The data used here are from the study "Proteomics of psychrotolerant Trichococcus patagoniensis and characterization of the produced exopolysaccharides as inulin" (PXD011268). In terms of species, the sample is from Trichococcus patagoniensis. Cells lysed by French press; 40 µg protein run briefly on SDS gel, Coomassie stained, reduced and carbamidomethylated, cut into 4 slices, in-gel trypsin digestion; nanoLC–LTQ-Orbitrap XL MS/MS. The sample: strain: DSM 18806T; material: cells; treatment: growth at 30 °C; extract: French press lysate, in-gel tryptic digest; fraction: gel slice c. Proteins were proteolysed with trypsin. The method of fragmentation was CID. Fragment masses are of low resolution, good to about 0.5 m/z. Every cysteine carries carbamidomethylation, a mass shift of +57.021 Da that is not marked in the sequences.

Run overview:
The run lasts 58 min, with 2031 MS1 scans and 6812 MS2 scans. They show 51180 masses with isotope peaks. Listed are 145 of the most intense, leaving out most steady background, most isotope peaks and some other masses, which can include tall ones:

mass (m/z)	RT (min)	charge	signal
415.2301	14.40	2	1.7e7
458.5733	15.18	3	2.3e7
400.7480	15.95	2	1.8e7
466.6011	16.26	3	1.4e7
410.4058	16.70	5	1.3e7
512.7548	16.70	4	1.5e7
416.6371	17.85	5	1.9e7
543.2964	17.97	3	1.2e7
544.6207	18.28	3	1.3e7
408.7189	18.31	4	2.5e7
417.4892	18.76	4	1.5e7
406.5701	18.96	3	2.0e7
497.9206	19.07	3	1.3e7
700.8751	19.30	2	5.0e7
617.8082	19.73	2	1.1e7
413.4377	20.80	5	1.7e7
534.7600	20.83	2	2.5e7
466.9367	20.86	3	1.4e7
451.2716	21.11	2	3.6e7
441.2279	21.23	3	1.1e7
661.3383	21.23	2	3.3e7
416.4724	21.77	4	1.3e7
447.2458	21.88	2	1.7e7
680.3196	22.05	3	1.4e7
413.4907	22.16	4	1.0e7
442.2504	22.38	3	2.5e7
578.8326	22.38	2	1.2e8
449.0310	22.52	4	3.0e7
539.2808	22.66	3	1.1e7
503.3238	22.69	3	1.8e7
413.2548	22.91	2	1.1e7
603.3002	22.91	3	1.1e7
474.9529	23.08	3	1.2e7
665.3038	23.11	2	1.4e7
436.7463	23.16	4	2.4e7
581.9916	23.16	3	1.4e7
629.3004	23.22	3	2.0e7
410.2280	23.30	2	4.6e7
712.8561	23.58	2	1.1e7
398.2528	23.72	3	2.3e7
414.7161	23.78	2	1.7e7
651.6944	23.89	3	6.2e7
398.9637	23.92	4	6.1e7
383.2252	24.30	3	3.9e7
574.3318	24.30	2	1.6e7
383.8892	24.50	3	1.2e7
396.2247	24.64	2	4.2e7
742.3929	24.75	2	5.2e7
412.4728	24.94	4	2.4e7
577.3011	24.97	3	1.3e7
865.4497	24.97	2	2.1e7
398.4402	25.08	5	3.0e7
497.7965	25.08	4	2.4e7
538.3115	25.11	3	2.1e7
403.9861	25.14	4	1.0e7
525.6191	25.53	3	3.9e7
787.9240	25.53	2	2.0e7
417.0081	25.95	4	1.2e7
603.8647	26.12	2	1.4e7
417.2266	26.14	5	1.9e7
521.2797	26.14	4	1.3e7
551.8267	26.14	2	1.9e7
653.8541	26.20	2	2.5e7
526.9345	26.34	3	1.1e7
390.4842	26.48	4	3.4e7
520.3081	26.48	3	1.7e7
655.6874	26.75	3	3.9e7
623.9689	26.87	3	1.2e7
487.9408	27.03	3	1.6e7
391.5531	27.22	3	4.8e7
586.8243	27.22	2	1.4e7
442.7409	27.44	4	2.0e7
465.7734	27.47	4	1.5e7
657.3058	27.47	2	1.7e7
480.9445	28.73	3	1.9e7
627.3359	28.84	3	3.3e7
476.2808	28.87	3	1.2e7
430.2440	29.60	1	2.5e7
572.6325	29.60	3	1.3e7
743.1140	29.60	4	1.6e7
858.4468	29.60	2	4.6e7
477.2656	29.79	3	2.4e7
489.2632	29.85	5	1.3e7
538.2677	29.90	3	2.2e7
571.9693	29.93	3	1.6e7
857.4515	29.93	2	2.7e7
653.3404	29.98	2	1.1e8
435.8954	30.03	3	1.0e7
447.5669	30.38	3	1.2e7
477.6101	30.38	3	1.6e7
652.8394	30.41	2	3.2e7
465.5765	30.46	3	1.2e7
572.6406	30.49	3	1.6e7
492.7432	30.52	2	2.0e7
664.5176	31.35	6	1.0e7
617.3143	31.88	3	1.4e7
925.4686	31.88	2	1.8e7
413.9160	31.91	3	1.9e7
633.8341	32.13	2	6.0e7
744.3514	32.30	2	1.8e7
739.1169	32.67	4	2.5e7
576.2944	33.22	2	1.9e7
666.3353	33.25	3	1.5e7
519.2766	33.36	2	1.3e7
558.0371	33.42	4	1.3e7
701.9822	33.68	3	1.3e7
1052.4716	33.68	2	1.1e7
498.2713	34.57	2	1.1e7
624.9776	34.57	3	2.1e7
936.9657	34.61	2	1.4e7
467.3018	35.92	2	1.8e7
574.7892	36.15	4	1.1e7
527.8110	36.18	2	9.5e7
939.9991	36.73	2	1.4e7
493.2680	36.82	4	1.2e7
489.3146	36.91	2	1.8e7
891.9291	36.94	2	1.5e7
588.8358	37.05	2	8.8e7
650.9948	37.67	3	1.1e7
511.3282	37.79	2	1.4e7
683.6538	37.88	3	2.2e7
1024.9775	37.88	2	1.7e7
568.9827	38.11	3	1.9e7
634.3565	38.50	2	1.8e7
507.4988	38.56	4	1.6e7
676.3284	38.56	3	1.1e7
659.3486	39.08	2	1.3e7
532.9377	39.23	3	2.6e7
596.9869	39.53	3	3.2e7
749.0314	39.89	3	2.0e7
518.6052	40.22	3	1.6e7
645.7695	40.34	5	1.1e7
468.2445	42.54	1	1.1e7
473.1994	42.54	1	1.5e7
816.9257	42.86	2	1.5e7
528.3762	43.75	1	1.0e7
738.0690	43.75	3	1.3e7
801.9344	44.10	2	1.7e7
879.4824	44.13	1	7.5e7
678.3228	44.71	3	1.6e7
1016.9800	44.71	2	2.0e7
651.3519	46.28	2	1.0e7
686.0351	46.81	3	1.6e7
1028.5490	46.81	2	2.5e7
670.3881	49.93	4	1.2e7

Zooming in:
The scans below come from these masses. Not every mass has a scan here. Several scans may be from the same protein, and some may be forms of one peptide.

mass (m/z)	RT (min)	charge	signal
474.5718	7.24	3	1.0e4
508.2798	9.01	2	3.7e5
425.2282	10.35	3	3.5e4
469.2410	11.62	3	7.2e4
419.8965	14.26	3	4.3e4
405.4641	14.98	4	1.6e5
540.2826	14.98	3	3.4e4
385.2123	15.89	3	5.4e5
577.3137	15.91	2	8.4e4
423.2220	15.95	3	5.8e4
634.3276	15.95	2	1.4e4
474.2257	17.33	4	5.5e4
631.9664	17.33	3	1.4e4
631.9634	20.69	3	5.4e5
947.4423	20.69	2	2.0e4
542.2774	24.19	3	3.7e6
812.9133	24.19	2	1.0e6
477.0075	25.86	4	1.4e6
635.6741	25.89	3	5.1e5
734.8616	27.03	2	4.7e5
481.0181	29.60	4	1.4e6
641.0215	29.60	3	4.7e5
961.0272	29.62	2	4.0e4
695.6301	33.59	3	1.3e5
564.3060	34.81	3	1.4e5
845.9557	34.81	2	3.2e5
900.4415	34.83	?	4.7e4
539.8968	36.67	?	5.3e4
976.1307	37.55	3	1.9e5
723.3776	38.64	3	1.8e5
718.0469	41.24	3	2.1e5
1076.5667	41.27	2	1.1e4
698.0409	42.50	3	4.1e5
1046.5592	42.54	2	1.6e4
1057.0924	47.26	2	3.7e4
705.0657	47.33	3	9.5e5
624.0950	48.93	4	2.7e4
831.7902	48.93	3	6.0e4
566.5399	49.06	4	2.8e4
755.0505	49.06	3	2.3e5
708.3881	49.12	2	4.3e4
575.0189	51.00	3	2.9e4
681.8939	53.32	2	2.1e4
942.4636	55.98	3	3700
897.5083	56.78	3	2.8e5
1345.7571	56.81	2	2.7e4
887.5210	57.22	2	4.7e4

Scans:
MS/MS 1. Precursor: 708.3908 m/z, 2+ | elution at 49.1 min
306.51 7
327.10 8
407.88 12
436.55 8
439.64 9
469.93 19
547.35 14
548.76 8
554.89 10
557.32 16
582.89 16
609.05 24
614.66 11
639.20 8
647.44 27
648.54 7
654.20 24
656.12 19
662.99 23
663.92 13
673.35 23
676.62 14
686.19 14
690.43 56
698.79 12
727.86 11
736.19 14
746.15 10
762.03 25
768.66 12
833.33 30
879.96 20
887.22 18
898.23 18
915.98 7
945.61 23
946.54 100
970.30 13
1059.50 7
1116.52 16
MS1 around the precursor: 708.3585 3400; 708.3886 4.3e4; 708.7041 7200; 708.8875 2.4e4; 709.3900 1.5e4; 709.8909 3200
Peak assignments: 762.03 (y6), 833.33 (y7 +A), 946.54 (y8 +I), 1059.50 (y9 +I), 1116.52 (y10 +G), 469.93 (b4), 654.20 (b6 +IA), 898.23 (b8 +DE)
What it could be:
1. LWGIIADEPVFR (confidence 0.99)
From: S1 motif domain-containing protein (C8U37_10754, A0A2T5ILI3)

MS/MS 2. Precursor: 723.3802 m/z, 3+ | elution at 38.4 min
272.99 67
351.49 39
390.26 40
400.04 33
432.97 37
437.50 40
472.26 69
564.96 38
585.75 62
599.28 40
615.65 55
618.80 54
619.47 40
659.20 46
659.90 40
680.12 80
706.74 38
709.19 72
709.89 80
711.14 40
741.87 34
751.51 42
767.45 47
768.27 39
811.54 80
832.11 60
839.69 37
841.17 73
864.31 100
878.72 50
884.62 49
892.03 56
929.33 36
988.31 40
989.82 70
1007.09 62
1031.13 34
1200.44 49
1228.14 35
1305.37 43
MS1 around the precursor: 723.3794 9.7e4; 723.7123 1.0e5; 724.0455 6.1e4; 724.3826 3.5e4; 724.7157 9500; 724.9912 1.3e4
Peak assignments: 390.26 (y3 +QSR), 864.31 (y7), 709.89 (b13++)
What it could be:
1. GFIKPGLTTM[+15.9949]EINNFVQSR (confidence 0.60)
2. anything else (confidence 0.40)
From: Methionine aminopeptidase (map, A0A2T5IQC2), if the peptide is right

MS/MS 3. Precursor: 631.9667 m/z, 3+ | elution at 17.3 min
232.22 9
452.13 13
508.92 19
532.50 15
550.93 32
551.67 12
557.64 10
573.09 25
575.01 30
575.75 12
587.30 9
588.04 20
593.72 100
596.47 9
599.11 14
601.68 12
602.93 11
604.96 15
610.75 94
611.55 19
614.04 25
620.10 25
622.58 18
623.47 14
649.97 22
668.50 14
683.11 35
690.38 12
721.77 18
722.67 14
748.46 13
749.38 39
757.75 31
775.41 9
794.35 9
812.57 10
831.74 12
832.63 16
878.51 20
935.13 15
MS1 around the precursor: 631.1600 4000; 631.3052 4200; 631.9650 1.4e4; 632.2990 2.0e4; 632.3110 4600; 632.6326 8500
Peak assignments: 683.11 (y7), 508.92 (y10++ +GM[+15.9949]E), 573.09 (y11++ +E), 622.58 (y12++ +V), 721.77 (y14++ +VV), 757.75 (y15++ +A), 593.72 (y18+++ +GAH), 452.13 (b5), 749.38 (b8 +VVV), 935.13 (b10 +EG), 775.41 (b16++), 831.74 (b17++ +I), 532.50 (b11-H2O++), 550.93 (b6 or y16+++), 649.97 (b7 or b13++)
What it could be:
1. DGAHAVVVEGM[+15.9949]ESGGHIGR (confidence 0.99)
From: Probable nitronate monooxygenase (C8U37_10977, A0A2T5IKH5)

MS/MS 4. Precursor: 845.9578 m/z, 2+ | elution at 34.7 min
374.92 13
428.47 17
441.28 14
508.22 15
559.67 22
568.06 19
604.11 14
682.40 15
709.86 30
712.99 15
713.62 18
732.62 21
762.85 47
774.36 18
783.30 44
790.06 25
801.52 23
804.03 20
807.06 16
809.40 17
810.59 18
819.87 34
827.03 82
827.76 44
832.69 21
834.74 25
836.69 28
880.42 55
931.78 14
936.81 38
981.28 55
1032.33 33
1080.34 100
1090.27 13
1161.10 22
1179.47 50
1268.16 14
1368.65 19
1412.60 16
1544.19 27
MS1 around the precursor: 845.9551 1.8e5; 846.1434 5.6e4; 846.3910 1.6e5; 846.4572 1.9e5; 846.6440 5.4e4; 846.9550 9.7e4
Peak assignments: 880.42 (y7), 981.28 (y8 +T), 1080.34 (y9 +V), 1179.47 (y10 +V), 732.62 (y13++ +DGI), 1412.60 (b13-H2O), 682.40 (a7), 836.69 (precursor-H2O++)
What it could be:
1. LIDGIVVTNDYNLNK (confidence 0.90)
From: Uncharacterized protein YacL (C8U37_11172, A0A2T5IJJ4)

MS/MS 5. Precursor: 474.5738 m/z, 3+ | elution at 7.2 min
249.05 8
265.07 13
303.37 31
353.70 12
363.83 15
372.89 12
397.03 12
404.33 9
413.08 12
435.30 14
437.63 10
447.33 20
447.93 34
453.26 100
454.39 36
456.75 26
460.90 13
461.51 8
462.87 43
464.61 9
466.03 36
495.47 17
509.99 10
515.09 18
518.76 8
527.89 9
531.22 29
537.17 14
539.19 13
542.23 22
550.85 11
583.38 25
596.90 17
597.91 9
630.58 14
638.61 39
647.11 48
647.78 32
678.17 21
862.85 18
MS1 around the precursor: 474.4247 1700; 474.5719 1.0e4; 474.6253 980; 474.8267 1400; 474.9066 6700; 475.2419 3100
Peak assignments: 531.22 (y4), 678.17 (y5 +M[+15.9949]), 518.76 (y8++ +ETQ), 583.38 (y9++ +E), 647.11 (y10++ +Q), 515.09 (b4), 372.89 (b6++ +TQ), 638.61 (b10++), 303.37 (y7+++ or y2)
What it could be:
1. KQEETQM[+15.9949]LDRK (confidence 0.99)
From: Uncharacterized protein YacL (C8U37_11172, A0A2T5IJJ4)

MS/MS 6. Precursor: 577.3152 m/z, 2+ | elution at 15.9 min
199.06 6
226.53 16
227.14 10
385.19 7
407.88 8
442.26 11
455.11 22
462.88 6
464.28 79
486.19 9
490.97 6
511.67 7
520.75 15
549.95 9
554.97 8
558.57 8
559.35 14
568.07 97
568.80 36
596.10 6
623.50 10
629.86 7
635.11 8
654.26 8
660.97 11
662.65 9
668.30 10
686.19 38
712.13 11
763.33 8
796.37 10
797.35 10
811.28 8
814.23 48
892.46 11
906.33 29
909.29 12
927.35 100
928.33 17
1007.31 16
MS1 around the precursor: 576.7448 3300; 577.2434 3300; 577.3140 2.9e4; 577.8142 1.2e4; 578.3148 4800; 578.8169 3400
Peak assignments: 385.19 (y3 +HTK), 442.26 (y4 +G), 686.19 (y6 +ED), 814.23 (y7 +Q), 407.88 (y7++), 927.35 (y8 +I), 464.28 (y8++), 520.75 (y9++ +I), 227.14 (b2 +LI), 712.13 (b6), 906.33 (b8 +GH), 1007.31 (b9 +T), 909.29 (y8-H2O), 455.11 (y8-H2O++), 511.67 (y9-H2O++), 199.06 (a2), 568.07 (precursor-H2O++), 928.33 (y8 iso1)
What it could be:
1. LIIQEDGHTK (confidence 0.99)
From: S1 motif domain-containing protein (C8U37_10754, A0A2T5ILI3)

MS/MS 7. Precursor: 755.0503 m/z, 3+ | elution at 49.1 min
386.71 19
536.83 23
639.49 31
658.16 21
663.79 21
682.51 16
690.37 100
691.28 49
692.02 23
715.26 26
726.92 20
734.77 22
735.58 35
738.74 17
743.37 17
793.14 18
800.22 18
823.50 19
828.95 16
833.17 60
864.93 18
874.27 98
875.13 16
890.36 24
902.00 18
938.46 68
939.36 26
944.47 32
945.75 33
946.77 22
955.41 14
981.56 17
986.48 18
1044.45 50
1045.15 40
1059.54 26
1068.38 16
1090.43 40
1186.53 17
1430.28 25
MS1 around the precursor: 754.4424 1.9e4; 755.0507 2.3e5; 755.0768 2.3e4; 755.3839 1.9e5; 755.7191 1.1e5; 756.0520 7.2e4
Peak assignments: 800.22 (b15++), 828.95 (b16++ +G), 945.75 (b18++ +FS), 1045.15 (b20++ +VV), 726.92 (b14-H2O++), 986.48 (b19-H2O++)
What it could be:
1. VGDIGHAIQTYVESEGFSVVR (confidence 0.90)
From: Methionine aminopeptidase (map, A0A2T5IQC2)

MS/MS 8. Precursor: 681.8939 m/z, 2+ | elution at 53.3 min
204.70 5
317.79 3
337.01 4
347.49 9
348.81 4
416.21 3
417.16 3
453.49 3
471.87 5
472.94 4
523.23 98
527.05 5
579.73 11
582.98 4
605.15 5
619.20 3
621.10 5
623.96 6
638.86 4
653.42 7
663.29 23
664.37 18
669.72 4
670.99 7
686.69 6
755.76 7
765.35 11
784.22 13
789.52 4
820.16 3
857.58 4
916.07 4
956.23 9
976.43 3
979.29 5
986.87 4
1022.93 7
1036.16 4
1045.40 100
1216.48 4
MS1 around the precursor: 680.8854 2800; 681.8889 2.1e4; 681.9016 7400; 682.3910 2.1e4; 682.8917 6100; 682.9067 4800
Peak assignments: 820.16 (y8), 1045.40 (y11 +PGA), 523.23 (y11++), 579.73 (y12++ +I), 204.70 (b2 +GF), 317.79 (b3 +I), 471.87 (b5 +PG), 670.99 (b8 +AGA), 784.22 (b9 +L), 956.23 (b11 +TA), 1216.48 (b13 +FL)
What it could be:
1. GFIPGAGALTAFLK (confidence 0.99)
From: 4-nitrophenyl phosphatase (C8U37_112111, A0A2T5IJ70)

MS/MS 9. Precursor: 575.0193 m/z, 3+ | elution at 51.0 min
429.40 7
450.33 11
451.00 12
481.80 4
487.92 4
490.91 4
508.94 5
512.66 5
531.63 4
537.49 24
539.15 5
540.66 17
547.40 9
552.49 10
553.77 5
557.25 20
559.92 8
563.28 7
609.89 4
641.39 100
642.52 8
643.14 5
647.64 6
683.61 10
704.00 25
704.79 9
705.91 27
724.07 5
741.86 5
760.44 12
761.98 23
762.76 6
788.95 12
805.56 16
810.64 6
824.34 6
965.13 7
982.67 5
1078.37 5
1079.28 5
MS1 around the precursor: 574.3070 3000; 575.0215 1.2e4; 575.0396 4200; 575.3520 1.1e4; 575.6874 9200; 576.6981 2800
Peak assignments: 450.33 (y8++), 641.39 (y12++), 705.91 (y13++ +K), 761.98 (y14++ +L), 805.56 (y15++ +S), 537.49 (y15+++), 824.34 (b8), 490.91 (b9++ +R), 547.40 (b10++ +L), 647.64 (b12++ +AE), 704.00 (b13++ +L), 760.44 (b14++ +L), 788.95 (b15++ +G)
What it could be:
1. LSLKPVADRLAELLGK (confidence 0.99)
From: Phosphoglycerate kinase (pgk, A0A2T5IN96)

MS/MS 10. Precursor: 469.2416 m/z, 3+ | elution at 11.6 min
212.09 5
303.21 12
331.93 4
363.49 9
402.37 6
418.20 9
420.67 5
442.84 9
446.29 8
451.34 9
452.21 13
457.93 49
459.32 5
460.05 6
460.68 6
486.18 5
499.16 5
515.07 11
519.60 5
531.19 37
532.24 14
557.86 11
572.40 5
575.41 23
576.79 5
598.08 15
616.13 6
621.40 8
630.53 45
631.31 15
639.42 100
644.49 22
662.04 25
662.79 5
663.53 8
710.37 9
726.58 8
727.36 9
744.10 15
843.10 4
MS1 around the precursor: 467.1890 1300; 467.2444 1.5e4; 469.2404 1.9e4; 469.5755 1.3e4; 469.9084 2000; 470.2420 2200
Compared with scan 5, the neutral mass is about 16.00 Da lighter. The peaks in common include that scan's b4 and y4. Shifted by that mass, divided by the ion's charge: that scan's b10++ to 630.53, y5 to 662.04, y9++ to 575.41, y10++ to 639.42.
Peak assignments: 303.21 (y2 +RK), 418.20 (y3 +D), 531.19 (y4 +L), 662.04 (y5 +M), 446.29 (y7++ +TQ), 575.41 (y9++ +EE), 639.42 (y10++ +Q), 515.07 (b4), 616.13 (b5 +T), 744.10 (b6 +Q), 630.53 (b10++), 598.08 (b5-H2O), 363.49 (b6-H2O++), 532.24 (y4 iso1)
What it could be:
1. KQEETQMLDRK (confidence 0.99)
From: Uncharacterized protein YacL (C8U37_11172, A0A2T5IJJ4)

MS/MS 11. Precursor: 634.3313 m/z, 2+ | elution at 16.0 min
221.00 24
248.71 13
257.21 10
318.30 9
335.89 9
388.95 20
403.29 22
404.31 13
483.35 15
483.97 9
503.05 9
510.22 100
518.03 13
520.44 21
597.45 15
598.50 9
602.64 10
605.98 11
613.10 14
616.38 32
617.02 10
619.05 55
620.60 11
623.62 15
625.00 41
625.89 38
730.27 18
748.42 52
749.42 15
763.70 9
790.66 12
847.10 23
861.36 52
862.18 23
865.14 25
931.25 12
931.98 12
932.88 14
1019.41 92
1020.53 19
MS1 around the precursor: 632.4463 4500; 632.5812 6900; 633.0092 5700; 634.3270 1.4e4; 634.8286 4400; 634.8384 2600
Peak assignments: 403.29 (y3 +KQK), 518.03 (y4 +D), 619.05 (y5 +T), 748.42 (y6 +E), 861.36 (y7 +I), 1019.41 (y9 +SA), 510.22 (y9++), 335.89 (b3 +TFS), 865.14 (b8), 730.27 (y6-H2O), 388.95 (b4-H2O), 221.00 (a2), 625.00 (precursor-H2O++), 749.42 (y6 iso1), 862.18 (y7 iso1), 1020.53 (y9 iso1)
What it could be:
1. TFSAIETDKQK (confidence 0.99)
From: SagB-type dehydrogenase family enzyme (C8U37_10860, A0A2T5IL14)

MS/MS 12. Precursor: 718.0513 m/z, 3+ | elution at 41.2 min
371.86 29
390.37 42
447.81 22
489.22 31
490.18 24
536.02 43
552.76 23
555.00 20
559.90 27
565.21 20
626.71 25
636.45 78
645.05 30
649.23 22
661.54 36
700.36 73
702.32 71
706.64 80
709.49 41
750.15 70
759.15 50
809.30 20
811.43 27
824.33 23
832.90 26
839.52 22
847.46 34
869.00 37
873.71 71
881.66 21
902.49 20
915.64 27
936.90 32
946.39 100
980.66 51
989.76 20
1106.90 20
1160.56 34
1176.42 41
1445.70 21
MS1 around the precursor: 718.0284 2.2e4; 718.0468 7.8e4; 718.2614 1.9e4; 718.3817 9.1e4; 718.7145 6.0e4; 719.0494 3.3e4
Peak assignments: 390.37 (y3 +QSR), 489.22 (y4 +V), 636.45 (y5 +F), 915.64 (b9), 645.05 (b12++ +MEI), 702.32 (b13++ +N), 759.15 (b14++ +N), 832.90 (b15++ +F), 946.39 (b17++ +VQ), 989.76 (b18++ +S), 980.66 (b18-H2O++), 750.15 (b14-H2O++ or y6)
What it could be:
1. GFIKPGLTTMEINNFVQSR (confidence 0.99)
From: Methionine aminopeptidase (map, A0A2T5IQC2)

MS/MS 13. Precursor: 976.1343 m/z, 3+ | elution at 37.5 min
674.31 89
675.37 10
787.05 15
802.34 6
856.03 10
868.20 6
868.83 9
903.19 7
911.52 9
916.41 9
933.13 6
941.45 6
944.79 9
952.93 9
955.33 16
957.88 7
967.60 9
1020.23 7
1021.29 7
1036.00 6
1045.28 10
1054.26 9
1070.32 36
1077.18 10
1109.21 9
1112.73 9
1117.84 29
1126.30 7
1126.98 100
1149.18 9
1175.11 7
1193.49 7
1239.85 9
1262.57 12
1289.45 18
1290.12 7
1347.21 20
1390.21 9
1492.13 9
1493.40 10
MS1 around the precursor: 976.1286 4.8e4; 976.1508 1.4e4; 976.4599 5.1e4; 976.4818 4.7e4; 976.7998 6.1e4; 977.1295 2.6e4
Peak assignments: 674.31 (y6), 787.05 (y7 +I), 916.41 (y8 +E), 1045.28 (y9 +E), 1493.40 (y13), 1036.00 (y18++), 856.03 (b7), 955.33 (b8 +V), 1054.26 (b9 +V), 868.20 (b15++), 941.45 (b16++ +F), 1070.32 (b18++ +EE), 1126.98 (b19++ +I), 1239.85 (b21++ +PE), 1289.45 (b22++ +V), 1347.21 (b23++ +D), 1117.84 (b19-H2O++), 675.37 (y6 iso1)
What it could be:
1. LQKEEDIVVESYDGEFEEIPEVDSK (confidence 0.99)
From: Uncharacterized protein YacL (C8U37_11172, A0A2T5IJJ4)

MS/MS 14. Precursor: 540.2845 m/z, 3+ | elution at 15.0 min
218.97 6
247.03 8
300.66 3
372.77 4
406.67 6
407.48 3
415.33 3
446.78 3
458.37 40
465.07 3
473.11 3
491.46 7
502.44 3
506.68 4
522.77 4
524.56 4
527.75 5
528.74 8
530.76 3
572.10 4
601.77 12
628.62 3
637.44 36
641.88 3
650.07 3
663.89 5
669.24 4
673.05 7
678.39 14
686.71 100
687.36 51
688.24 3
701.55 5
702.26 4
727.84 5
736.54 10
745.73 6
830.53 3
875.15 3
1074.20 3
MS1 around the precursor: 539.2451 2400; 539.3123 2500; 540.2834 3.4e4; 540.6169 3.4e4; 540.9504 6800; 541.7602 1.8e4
Peak assignments: 601.77 (y10++), 637.44 (y11++ +A), 686.71 (y12++ +V), 458.37 (y12+++), 736.54 (y13++ +V), 247.03 (b2 +FV)
What it could be:
1. FVVAKESNAHQNFK (confidence 0.99)
From: Probable nitronate monooxygenase (C8U37_10977, A0A2T5IKH5)

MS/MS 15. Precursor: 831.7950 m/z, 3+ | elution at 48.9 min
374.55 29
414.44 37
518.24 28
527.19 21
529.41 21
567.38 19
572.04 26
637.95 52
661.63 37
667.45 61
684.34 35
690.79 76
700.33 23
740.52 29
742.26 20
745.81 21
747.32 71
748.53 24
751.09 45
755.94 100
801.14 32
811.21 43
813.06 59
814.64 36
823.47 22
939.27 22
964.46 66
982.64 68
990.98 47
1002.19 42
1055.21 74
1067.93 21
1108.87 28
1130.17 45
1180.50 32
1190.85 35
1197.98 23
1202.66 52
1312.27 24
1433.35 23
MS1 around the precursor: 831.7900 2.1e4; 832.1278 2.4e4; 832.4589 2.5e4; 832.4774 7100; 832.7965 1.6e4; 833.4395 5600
Peak assignments: 529.41 (y5), 982.64 (y10), 700.33 (b5), 1067.93 (b20++), 1180.50 (b10-H2O), 690.79 (y20+++ or b12-H2O++), 939.27 (b7-H2O or b17++)
What it could be:
1. YM[+15.9949]NQFKEAGITVIPVVASVALAR (confidence 0.90)
From: Probable nitronate monooxygenase (C8U37_10977, A0A2T5IKH5)

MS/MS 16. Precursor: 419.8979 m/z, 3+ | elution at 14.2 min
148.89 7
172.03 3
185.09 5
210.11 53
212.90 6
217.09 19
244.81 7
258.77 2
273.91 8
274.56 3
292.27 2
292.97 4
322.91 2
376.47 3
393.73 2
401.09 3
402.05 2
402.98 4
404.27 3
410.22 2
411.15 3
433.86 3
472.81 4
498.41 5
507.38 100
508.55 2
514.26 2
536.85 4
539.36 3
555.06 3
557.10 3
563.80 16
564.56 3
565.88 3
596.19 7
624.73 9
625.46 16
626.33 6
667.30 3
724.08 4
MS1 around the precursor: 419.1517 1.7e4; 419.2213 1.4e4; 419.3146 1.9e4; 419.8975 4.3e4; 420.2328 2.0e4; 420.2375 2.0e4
Peak assignments: 667.30 (y6), 433.86 (y8++ +AK), 507.38 (y9++ +F), 563.80 (y10++ +I), 217.09 (a2)
What it could be:
1. MIFAKPAHSQK (confidence 0.85)
2. anything else (confidence 0.15)
From: Uncharacterized protein YacL (C8U37_11172, A0A2T5IJJ4)

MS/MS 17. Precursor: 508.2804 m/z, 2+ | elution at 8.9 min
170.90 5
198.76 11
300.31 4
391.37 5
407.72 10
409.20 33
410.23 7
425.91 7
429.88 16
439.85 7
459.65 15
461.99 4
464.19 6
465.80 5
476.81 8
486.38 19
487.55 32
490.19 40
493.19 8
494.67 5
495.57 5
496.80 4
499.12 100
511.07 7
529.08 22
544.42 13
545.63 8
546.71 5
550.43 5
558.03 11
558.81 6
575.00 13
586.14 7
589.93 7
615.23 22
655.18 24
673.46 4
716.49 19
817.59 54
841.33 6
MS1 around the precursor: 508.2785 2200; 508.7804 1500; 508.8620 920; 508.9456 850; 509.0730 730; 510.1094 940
Peak assignments: 429.88 (y4), 558.03 (y6 +AG), 615.23 (y7 +G), 716.49 (y8 +T), 817.59 (y9 +T), 409.20 (y9++), 198.76 (b2 +VV), 529.08 (b6), 586.14 (b7 +G), 841.33 (b10 +SPA), 511.07 (b6-H2O), 655.18 (b8-H2O), 170.90 (a2), 499.12 (precursor-H2O++)
What it could be:
1. VVTTGAGSPAR (confidence 0.99)
From: Probable nitronate monooxygenase (C8U37_10977, A0A2T5IKH5)

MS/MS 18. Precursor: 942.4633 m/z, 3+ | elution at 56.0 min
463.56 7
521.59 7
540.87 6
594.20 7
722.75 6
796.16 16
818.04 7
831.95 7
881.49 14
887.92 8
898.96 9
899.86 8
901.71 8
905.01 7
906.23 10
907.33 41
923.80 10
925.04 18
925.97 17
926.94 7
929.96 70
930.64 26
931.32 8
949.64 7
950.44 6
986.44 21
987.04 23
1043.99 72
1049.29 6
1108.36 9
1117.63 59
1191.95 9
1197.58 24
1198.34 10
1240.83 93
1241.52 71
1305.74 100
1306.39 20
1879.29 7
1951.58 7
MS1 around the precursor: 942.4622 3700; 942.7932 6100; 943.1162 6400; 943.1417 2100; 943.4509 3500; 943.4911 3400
Peak assignments: 931.32 (y7), 722.75 (y12++), 796.16 (y13++ +F), 831.95 (y14++ +A), 881.49 (y15++ +V), 929.96 (y16++ +P), 986.44 (y17++ +I), 1043.99 (y18++ +D), 1117.63 (y19++ +F), 1197.58 (y20++ +C), 1240.83 (y21++ +S), 1305.74 (y22++ +E)
What it could be:
1. NTESCFDIPVAFGLDDLEETIRQR (confidence 0.90)
From: Histidine biosynthesis bifunctional protein HisIE (hisI, A0A2T5IDB4)

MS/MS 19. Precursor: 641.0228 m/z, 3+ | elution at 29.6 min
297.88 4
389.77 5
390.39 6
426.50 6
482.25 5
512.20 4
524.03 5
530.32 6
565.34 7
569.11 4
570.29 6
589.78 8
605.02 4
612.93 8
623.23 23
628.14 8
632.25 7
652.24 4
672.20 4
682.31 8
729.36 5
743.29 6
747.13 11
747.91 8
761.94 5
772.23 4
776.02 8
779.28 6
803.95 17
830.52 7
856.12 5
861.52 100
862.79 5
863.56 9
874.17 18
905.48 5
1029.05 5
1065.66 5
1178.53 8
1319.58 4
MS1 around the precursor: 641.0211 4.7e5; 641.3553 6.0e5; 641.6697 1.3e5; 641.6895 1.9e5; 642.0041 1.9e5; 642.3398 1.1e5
Peak assignments: 565.34 (y5), 779.28 (y7 +IT), 390.39 (y7++), 1065.66 (y10 +TGQ), 1178.53 (y11 +I), 589.78 (y11++), 747.13 (y14++ +DTV), 803.95 (y15++ +I), 861.52 (y16++ +D), 743.29 (b7), 628.14 (b12++), 776.02 (b15++ +TGH), 874.17 (b17++ +PV)
What it could be:
1. AKDIDTVITGQITGHPVR (confidence 0.99)
From: Probable nitronate monooxygenase (C8U37_10977, A0A2T5IKH5)

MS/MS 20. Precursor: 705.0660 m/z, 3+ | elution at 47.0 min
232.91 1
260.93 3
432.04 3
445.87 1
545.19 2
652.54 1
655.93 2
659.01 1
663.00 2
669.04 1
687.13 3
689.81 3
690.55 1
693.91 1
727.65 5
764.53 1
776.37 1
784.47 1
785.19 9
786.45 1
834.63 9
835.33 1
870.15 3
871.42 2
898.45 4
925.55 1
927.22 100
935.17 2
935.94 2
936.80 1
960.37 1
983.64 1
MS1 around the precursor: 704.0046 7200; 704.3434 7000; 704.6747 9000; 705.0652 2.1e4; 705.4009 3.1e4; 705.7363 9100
Peak assignments: 727.65 (y14++), 785.19 (y15++ +D), 870.15 (y17++ +AV), 898.45 (y18++ +G), 927.22 (y19++ +G), 655.93 (y20+++ +I), 260.93 (b2 +FI), 834.63 (y16++ or b16++)
What it could be:
1. FIGGAVDEPVRPFVAILGGAK (confidence 0.90)
From: Phosphoglycerate kinase (pgk, A0A2T5IN96)

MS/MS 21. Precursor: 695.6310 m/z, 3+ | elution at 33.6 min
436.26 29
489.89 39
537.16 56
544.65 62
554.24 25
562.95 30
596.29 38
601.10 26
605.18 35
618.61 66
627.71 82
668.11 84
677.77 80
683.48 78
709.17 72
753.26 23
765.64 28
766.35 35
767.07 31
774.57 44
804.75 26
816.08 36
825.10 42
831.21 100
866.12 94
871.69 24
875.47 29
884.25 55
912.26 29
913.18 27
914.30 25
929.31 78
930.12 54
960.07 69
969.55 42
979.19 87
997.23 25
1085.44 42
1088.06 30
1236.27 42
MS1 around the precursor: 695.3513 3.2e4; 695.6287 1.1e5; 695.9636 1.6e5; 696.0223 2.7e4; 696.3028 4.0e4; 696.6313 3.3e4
Peak assignments: 436.26 (y3 +ECK), 537.16 (y4 +T), 668.11 (y5 +M), 831.21 (y6 +Y), 544.65 (y8++ +QE), 601.10 (y9++ +I), 884.25 (b7), 997.23 (b8 +I), 627.71 (b10++ +QE), 709.17 (b11++ +Y), 825.10 (b13++ +MT), 554.24 (b9-H2O++), 765.64 (b12-H2O++)
What it could be:
1. EQTCHDIIQEYMTECK (confidence 0.99)
From: Probable nitronate monooxygenase (C8U37_10977, A0A2T5IKH5)

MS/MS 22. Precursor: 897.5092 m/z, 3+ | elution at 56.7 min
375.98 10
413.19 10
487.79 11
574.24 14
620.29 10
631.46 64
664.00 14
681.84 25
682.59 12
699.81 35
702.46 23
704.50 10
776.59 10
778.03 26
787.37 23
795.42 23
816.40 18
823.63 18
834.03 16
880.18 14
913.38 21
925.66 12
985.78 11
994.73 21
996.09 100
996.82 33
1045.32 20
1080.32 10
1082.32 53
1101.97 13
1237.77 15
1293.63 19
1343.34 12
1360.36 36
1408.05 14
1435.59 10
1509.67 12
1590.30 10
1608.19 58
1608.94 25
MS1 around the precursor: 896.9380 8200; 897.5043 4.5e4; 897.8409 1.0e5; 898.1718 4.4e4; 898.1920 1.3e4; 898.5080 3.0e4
Peak assignments: 574.24 (y6), 631.46 (y7 +G), 702.46 (y8 +A), 985.78 (y11 +VIA), 1082.32 (y12 +P), 834.03 (y18++), 996.09 (y21++ +PQV), 1101.97 (y23++ +LV), 925.66 (b9), 1608.94 (b16), 682.59 (y15-H2O++ or b7-H2O)
What it could be:
1. TTTIALVPQVVDAVSIPVIAAGGIGDGR (confidence 0.90)
From: Probable nitronate monooxygenase (C8U37_10977, A0A2T5IKH5)

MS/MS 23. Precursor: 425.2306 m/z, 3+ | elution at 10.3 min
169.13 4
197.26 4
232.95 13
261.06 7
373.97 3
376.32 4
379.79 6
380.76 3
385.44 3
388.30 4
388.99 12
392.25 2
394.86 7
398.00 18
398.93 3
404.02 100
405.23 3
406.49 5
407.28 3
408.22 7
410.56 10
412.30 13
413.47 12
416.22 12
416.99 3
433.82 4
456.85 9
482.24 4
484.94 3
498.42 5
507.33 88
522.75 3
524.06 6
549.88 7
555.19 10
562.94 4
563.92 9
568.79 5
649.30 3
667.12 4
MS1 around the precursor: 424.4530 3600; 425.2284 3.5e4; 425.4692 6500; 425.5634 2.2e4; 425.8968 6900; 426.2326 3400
Against scan 16, this peptide measures about 16.00 Da heavier. Recurring here: scan 16's y8++, y9++ and y10++.
Peak assignments: 398.00 (y7++), 433.82 (y8++ +A), 507.33 (y9++ +F), 563.92 (y10++ +I), 261.06 (b2 +M[+15.9949]I), 408.22 (b3 +F), 388.30 (b7++), 456.85 (b8++ +H), 482.24 (y4-NH3), 232.95 (a2)
What it could be:
1. M[+15.9949]IFAKPAHSQK (confidence 0.99)
From: Uncharacterized protein YacL (C8U37_11172, A0A2T5IJJ4)

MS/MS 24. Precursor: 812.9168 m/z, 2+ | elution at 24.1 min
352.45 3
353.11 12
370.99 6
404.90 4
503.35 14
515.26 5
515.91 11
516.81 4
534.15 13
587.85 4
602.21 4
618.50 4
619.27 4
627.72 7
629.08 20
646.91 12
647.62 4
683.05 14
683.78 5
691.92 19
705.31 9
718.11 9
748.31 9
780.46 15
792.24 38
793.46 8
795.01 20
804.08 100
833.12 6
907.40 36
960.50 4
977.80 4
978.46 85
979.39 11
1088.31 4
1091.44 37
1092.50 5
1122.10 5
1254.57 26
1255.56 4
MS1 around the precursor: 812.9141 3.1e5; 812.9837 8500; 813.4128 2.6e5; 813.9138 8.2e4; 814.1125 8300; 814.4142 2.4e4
Peak assignments: 503.35 (y4), 705.31 (y6 +SD), 792.24 (y7 +S), 907.40 (y8 +D), 978.46 (y9 +A), 1091.44 (y10 +I), 1254.57 (y11 +Y), 627.72 (y11++), 691.92 (y12++ +Q), 748.31 (y13++ +L), 370.99 (b3 +ELQ), 534.15 (b4 +Y), 718.11 (b6 +IA), 833.12 (b7 +D), 960.50 (y9-H2O), 353.11 (b3-H2O), 515.91 (b4-H2O), 629.08 (b5-H2O), 619.27 (a5), 804.08 (precursor-H2O++), 516.81 (b4-H2O iso1), 979.39 (y9 iso1), 1092.50 (y10 iso1), 1255.56 (y11 iso1)
What it could be:
1. ELQYIADSSDSLKR (confidence 0.99)
From: Uncharacterized protein YacL (C8U37_11172, A0A2T5IJJ4)

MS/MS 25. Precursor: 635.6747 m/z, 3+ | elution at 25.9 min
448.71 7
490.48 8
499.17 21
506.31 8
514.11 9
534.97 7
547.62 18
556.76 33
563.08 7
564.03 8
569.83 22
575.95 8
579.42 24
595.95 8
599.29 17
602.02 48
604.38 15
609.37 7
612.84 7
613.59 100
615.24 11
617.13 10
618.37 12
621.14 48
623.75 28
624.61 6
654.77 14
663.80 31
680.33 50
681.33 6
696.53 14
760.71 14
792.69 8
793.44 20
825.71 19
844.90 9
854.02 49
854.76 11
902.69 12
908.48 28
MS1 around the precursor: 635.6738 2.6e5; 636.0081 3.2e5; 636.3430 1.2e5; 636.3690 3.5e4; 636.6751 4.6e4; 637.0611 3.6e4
Peak assignments: 579.42 (y5), 680.33 (y6 +T), 793.44 (y7 +I), 908.48 (y8 +D), 575.95 (y10++ +NK), 696.53 (y12++ +LK), 825.71 (y14++ +EE), 854.02 (y15++ +G), 569.83 (y15+++), 902.69 (y16++ +P), 602.02 (y16+++), 514.11 (b5), 499.17 (b9++), 556.76 (b10++ +D), 613.59 (b11++ +I), 663.80 (b12++ +T), 792.69 (b15++ +GTV), 609.37 (b6-H2O), 490.48 (b9-H2O++), 604.38 (b11-H2O++), 681.33 (y6 iso1)
What it could be:
1. TPGEELKNKDITGTVFR (confidence 0.99)
From: S1 motif domain-containing protein (C8U37_10754, A0A2T5ILI3)

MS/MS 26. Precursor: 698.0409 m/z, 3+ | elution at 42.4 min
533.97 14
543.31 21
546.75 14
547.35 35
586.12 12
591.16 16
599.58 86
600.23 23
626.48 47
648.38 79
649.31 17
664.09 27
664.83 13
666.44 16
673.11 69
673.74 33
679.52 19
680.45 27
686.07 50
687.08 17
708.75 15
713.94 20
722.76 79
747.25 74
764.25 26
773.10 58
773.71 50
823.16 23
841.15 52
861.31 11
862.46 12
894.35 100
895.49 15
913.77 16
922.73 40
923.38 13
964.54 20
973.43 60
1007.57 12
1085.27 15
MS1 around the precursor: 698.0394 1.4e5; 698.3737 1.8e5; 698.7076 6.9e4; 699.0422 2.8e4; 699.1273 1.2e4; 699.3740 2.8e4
Peak assignments: 547.35 (y5), 648.38 (y6 +T), 747.25 (y7 +V), 894.35 (y8 +F), 1007.57 (y9 +L), 626.48 (y11++ +PF), 861.31 (y15++), 841.15 (b7), 1085.27 (b9 +PF), 543.31 (b9++), 599.58 (b10++ +L), 673.11 (b11++ +F), 722.76 (b12++ +V), 773.10 (b13++ +T), 922.73 (b16++ +NNA), 973.43 (b17++ +T), 713.94 (b12-H2O++), 964.54 (b17-H2O++), 649.31 (y6 iso1), 895.49 (y8 iso1)
What it could be:
1. ELQDKNIPFLFVTNNATK (confidence 0.99)
From: 4-nitrophenyl phosphatase (C8U37_112111, A0A2T5IJ70)

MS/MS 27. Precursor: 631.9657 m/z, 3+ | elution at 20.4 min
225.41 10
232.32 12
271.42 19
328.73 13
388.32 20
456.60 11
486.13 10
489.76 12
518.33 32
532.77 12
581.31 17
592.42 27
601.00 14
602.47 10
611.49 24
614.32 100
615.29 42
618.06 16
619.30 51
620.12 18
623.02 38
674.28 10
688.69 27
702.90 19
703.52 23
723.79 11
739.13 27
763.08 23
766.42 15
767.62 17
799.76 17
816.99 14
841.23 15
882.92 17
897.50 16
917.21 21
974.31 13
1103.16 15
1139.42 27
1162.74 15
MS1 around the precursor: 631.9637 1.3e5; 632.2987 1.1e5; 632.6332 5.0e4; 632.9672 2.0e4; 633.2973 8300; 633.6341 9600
Peak assignments: 518.33 (y4), 619.30 (y5 +T), 674.28 (y12++), 723.79 (y13++ +V), 688.69 (b13++), 620.12 (y5 iso1)
What it could be:
1. ADFNVPM[+15.9949]KDGAITNDNR (confidence 0.90)
From: Phosphoglycerate kinase (pgk, A0A2T5IN96)

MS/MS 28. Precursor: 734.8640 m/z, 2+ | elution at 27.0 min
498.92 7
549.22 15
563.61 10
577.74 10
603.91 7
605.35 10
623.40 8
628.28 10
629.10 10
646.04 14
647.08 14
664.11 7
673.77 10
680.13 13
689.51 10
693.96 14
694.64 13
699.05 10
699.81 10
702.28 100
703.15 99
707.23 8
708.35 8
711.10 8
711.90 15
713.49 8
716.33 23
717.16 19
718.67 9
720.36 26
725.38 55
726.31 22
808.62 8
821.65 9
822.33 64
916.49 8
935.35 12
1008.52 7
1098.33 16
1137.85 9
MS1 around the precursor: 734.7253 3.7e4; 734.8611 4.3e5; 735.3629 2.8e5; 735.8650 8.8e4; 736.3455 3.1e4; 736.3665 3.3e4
Compared with scan 24, this peptide measures about 156.11 Da lighter. Shifted by that mass: scan 24's y6 to 549.22 (y5 here), y9 to 822.33 (y8 here), y10 to 935.35 (y9 here), y11 to 1098.33 (y10 here).
Peak assignments: 549.22 (y5), 822.33 (y8 +ADS), 935.35 (y9 +I), 1098.33 (y10 +Y), 725.38 (precursor-H2O++)
What it could be:
1. ELQYIADSSDSLK (confidence 0.90)
From: Uncharacterized protein YacL (C8U37_11172, A0A2T5IJJ4)

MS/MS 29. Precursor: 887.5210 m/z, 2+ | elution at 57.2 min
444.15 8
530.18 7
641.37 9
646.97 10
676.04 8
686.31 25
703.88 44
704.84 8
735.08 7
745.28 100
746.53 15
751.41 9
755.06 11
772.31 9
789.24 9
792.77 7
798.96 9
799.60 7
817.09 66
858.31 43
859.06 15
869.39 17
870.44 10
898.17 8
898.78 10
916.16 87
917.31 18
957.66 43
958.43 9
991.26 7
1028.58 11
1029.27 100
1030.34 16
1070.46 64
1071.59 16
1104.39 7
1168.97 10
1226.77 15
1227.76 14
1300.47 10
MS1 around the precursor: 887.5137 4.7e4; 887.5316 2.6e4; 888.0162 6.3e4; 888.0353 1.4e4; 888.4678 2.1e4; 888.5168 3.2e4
Peak assignments: 745.28 (y6), 858.31 (y7 +I), 957.66 (y8 +V), 1070.46 (y9 +I), 1226.77 (y11 +GV), 735.08 (y13++ +LE), 703.88 (b7), 817.09 (b8 +I), 916.16 (b9 +V), 1029.27 (b10 +I), 530.18 (b5-H2O), 686.31 (b7-H2O), 898.17 (b9-H2O), 676.04 (a7), 789.24 (a8), 704.84 (b7 iso1), 917.31 (b9 iso1), 1030.34 (b10 iso1), 1071.59 (y9 iso1), 1227.76 (y11 iso1)
What it could be:
1. TGFLEGVIVIPNFVLR (confidence 0.90)
From: Uncharacterized protein YacL (C8U37_11172, A0A2T5IJJ4)

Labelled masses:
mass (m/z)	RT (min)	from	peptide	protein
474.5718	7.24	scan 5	KQEETQM[+15.9949]LDRK	Uncharacterized protein YacL (A0A2T5IJJ4)
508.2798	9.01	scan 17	VVTTGAGSPAR	Probable nitronate monooxygenase (A0A2T5IKH5)
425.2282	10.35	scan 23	M[+15.9949]IFAKPAHSQK	Uncharacterized protein YacL (A0A2T5IJJ4)
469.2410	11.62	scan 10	KQEETQMLDRK	Uncharacterized protein YacL (A0A2T5IJJ4)
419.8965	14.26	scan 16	MIFAKPAHSQK	Uncharacterized protein YacL (A0A2T5IJJ4)
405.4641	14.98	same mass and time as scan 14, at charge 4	FVVAKESNAHQNFK	Probable nitronate monooxygenase (A0A2T5IKH5)
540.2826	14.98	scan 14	FVVAKESNAHQNFK	Probable nitronate monooxygenase (A0A2T5IKH5)
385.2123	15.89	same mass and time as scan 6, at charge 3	LIIQEDGHTK	S1 motif domain-containing protein (A0A2T5ILI3)
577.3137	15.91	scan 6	LIIQEDGHTK	S1 motif domain-containing protein (A0A2T5ILI3)
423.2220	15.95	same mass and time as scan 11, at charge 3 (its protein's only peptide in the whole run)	TFSAIETDKQK	SagB-type dehydrogenase family enzyme (A0A2T5IL14) (rests on one peptide)
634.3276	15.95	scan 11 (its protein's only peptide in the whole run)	TFSAIETDKQK	SagB-type dehydrogenase family enzyme (A0A2T5IL14) (rests on one peptide)
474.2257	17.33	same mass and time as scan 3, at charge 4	DGAHAVVVEGM[+15.9949]ESGGHIGR	Probable nitronate monooxygenase (A0A2T5IKH5)
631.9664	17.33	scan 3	DGAHAVVVEGM[+15.9949]ESGGHIGR	Probable nitronate monooxygenase (A0A2T5IKH5)
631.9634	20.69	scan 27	ADFNVPM[+15.9949]KDGAITNDNR	pgk
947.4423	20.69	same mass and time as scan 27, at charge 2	ADFNVPM[+15.9949]KDGAITNDNR	pgk
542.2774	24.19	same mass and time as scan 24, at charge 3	ELQYIADSSDSLKR	Uncharacterized protein YacL (A0A2T5IJJ4)
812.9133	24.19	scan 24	ELQYIADSSDSLKR	Uncharacterized protein YacL (A0A2T5IJJ4)
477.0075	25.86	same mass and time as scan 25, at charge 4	TPGEELKNKDITGTVFR	S1 motif domain-containing protein (A0A2T5ILI3)
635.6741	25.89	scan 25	TPGEELKNKDITGTVFR	S1 motif domain-containing protein (A0A2T5ILI3)
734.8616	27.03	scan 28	ELQYIADSSDSLK	Uncharacterized protein YacL (A0A2T5IJJ4)
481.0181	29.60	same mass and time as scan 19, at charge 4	AKDIDTVITGQITGHPVR	Probable nitronate monooxygenase (A0A2T5IKH5)
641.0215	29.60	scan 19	AKDIDTVITGQITGHPVR	Probable nitronate monooxygenase (A0A2T5IKH5)
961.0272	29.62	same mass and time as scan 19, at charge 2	AKDIDTVITGQITGHPVR	Probable nitronate monooxygenase (A0A2T5IKH5)
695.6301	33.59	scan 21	EQTCHDIIQEYMTECK	Probable nitronate monooxygenase (A0A2T5IKH5)
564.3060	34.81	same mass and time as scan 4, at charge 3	LIDGIVVTNDYNLNK	Uncharacterized protein YacL (A0A2T5IJJ4)
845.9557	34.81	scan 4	LIDGIVVTNDYNLNK	Uncharacterized protein YacL (A0A2T5IJJ4)
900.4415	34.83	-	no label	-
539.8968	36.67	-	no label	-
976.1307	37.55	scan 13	LQKEEDIVVESYDGEFEEIPEVDSK	Uncharacterized protein YacL (A0A2T5IJJ4)
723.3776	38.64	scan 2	GFIKPGLTTM[+15.9949]EINNFVQSR (uncertain)	map, if the peptide is right
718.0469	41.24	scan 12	GFIKPGLTTMEINNFVQSR	map
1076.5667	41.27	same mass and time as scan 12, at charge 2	GFIKPGLTTMEINNFVQSR	map
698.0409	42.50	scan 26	ELQDKNIPFLFVTNNATK	4-nitrophenyl phosphatase (A0A2T5IJ70)
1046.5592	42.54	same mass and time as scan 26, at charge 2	ELQDKNIPFLFVTNNATK	4-nitrophenyl phosphatase (A0A2T5IJ70)
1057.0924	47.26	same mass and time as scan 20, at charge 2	FIGGAVDEPVRPFVAILGGAK	pgk
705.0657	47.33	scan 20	FIGGAVDEPVRPFVAILGGAK	pgk
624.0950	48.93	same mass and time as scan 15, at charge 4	YM[+15.9949]NQFKEAGITVIPVVASVALAR	Probable nitronate monooxygenase (A0A2T5IKH5)
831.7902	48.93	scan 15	YM[+15.9949]NQFKEAGITVIPVVASVALAR	Probable nitronate monooxygenase (A0A2T5IKH5)
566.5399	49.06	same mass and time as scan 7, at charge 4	VGDIGHAIQTYVESEGFSVVR	map
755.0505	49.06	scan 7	VGDIGHAIQTYVESEGFSVVR	map
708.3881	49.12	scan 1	LWGIIADEPVFR	S1 motif domain-containing protein (A0A2T5ILI3)
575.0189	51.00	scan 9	LSLKPVADRLAELLGK	pgk
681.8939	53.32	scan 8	GFIPGAGALTAFLK	4-nitrophenyl phosphatase (A0A2T5IJ70)
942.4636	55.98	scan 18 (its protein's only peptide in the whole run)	NTESCFDIPVAFGLDDLEETIRQR	hisI (rests on one peptide)
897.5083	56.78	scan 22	TTTIALVPQVVDAVSIPVIAAGGIGDGR	Probable nitronate monooxygenase (A0A2T5IKH5)
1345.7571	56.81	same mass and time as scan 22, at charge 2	TTTIALVPQVVDAVSIPVIAAGGIGDGR	Probable nitronate monooxygenase (A0A2T5IKH5)
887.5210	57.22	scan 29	TGFLEGVIVIPNFVLR	Uncharacterized protein YacL (A0A2T5IJJ4)

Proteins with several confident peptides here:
- Scans 1, 6 and 25: 3 peptides of S1 motif domain-containing protein (C8U37_10754, A0A2T5ILI3). These scans cover residues 131-142, 147-163 and 274-283 of its 288 residues.
- Scans 3, 14, 15, 17, 19, 21 and 22: 7 peptides of Probable nitronate monooxygenase (C8U37_10977, A0A2T5IKH5). These scans cover residues 91-124, 129-175, 194-207, 213-230 and 292-307 of its 319 residues.
- Scans 4, 5, 10, 13, 16, 23, 24, 28 and 29: 7 peptides of Uncharacterized protein YacL (C8U37_11172, A0A2T5IJJ4). These scans cover residues 146-156, 183-212, 225-249, 256-270 and 351-361 of its 364 residues.
- Scans 7 and 12: 2 peptides of Methionine aminopeptidase (map, A0A2T5IQC2). These scans cover residues 29-47 and 143-163 of its 249 residues. Scan 2 may belong here too.
- Scans 8 and 26: 2 peptides of 4-nitrophenyl phosphatase (C8U37_112111, A0A2T5IJ70). These scans cover residues 17-34 and 143-156 of its 241 residues.
- Scans 9, 20 and 27: 3 peptides of Phosphoglycerate kinase (pgk, A0A2T5IN96). These scans cover residues 20-36, 72-87 and 182-202 of its 396 residues.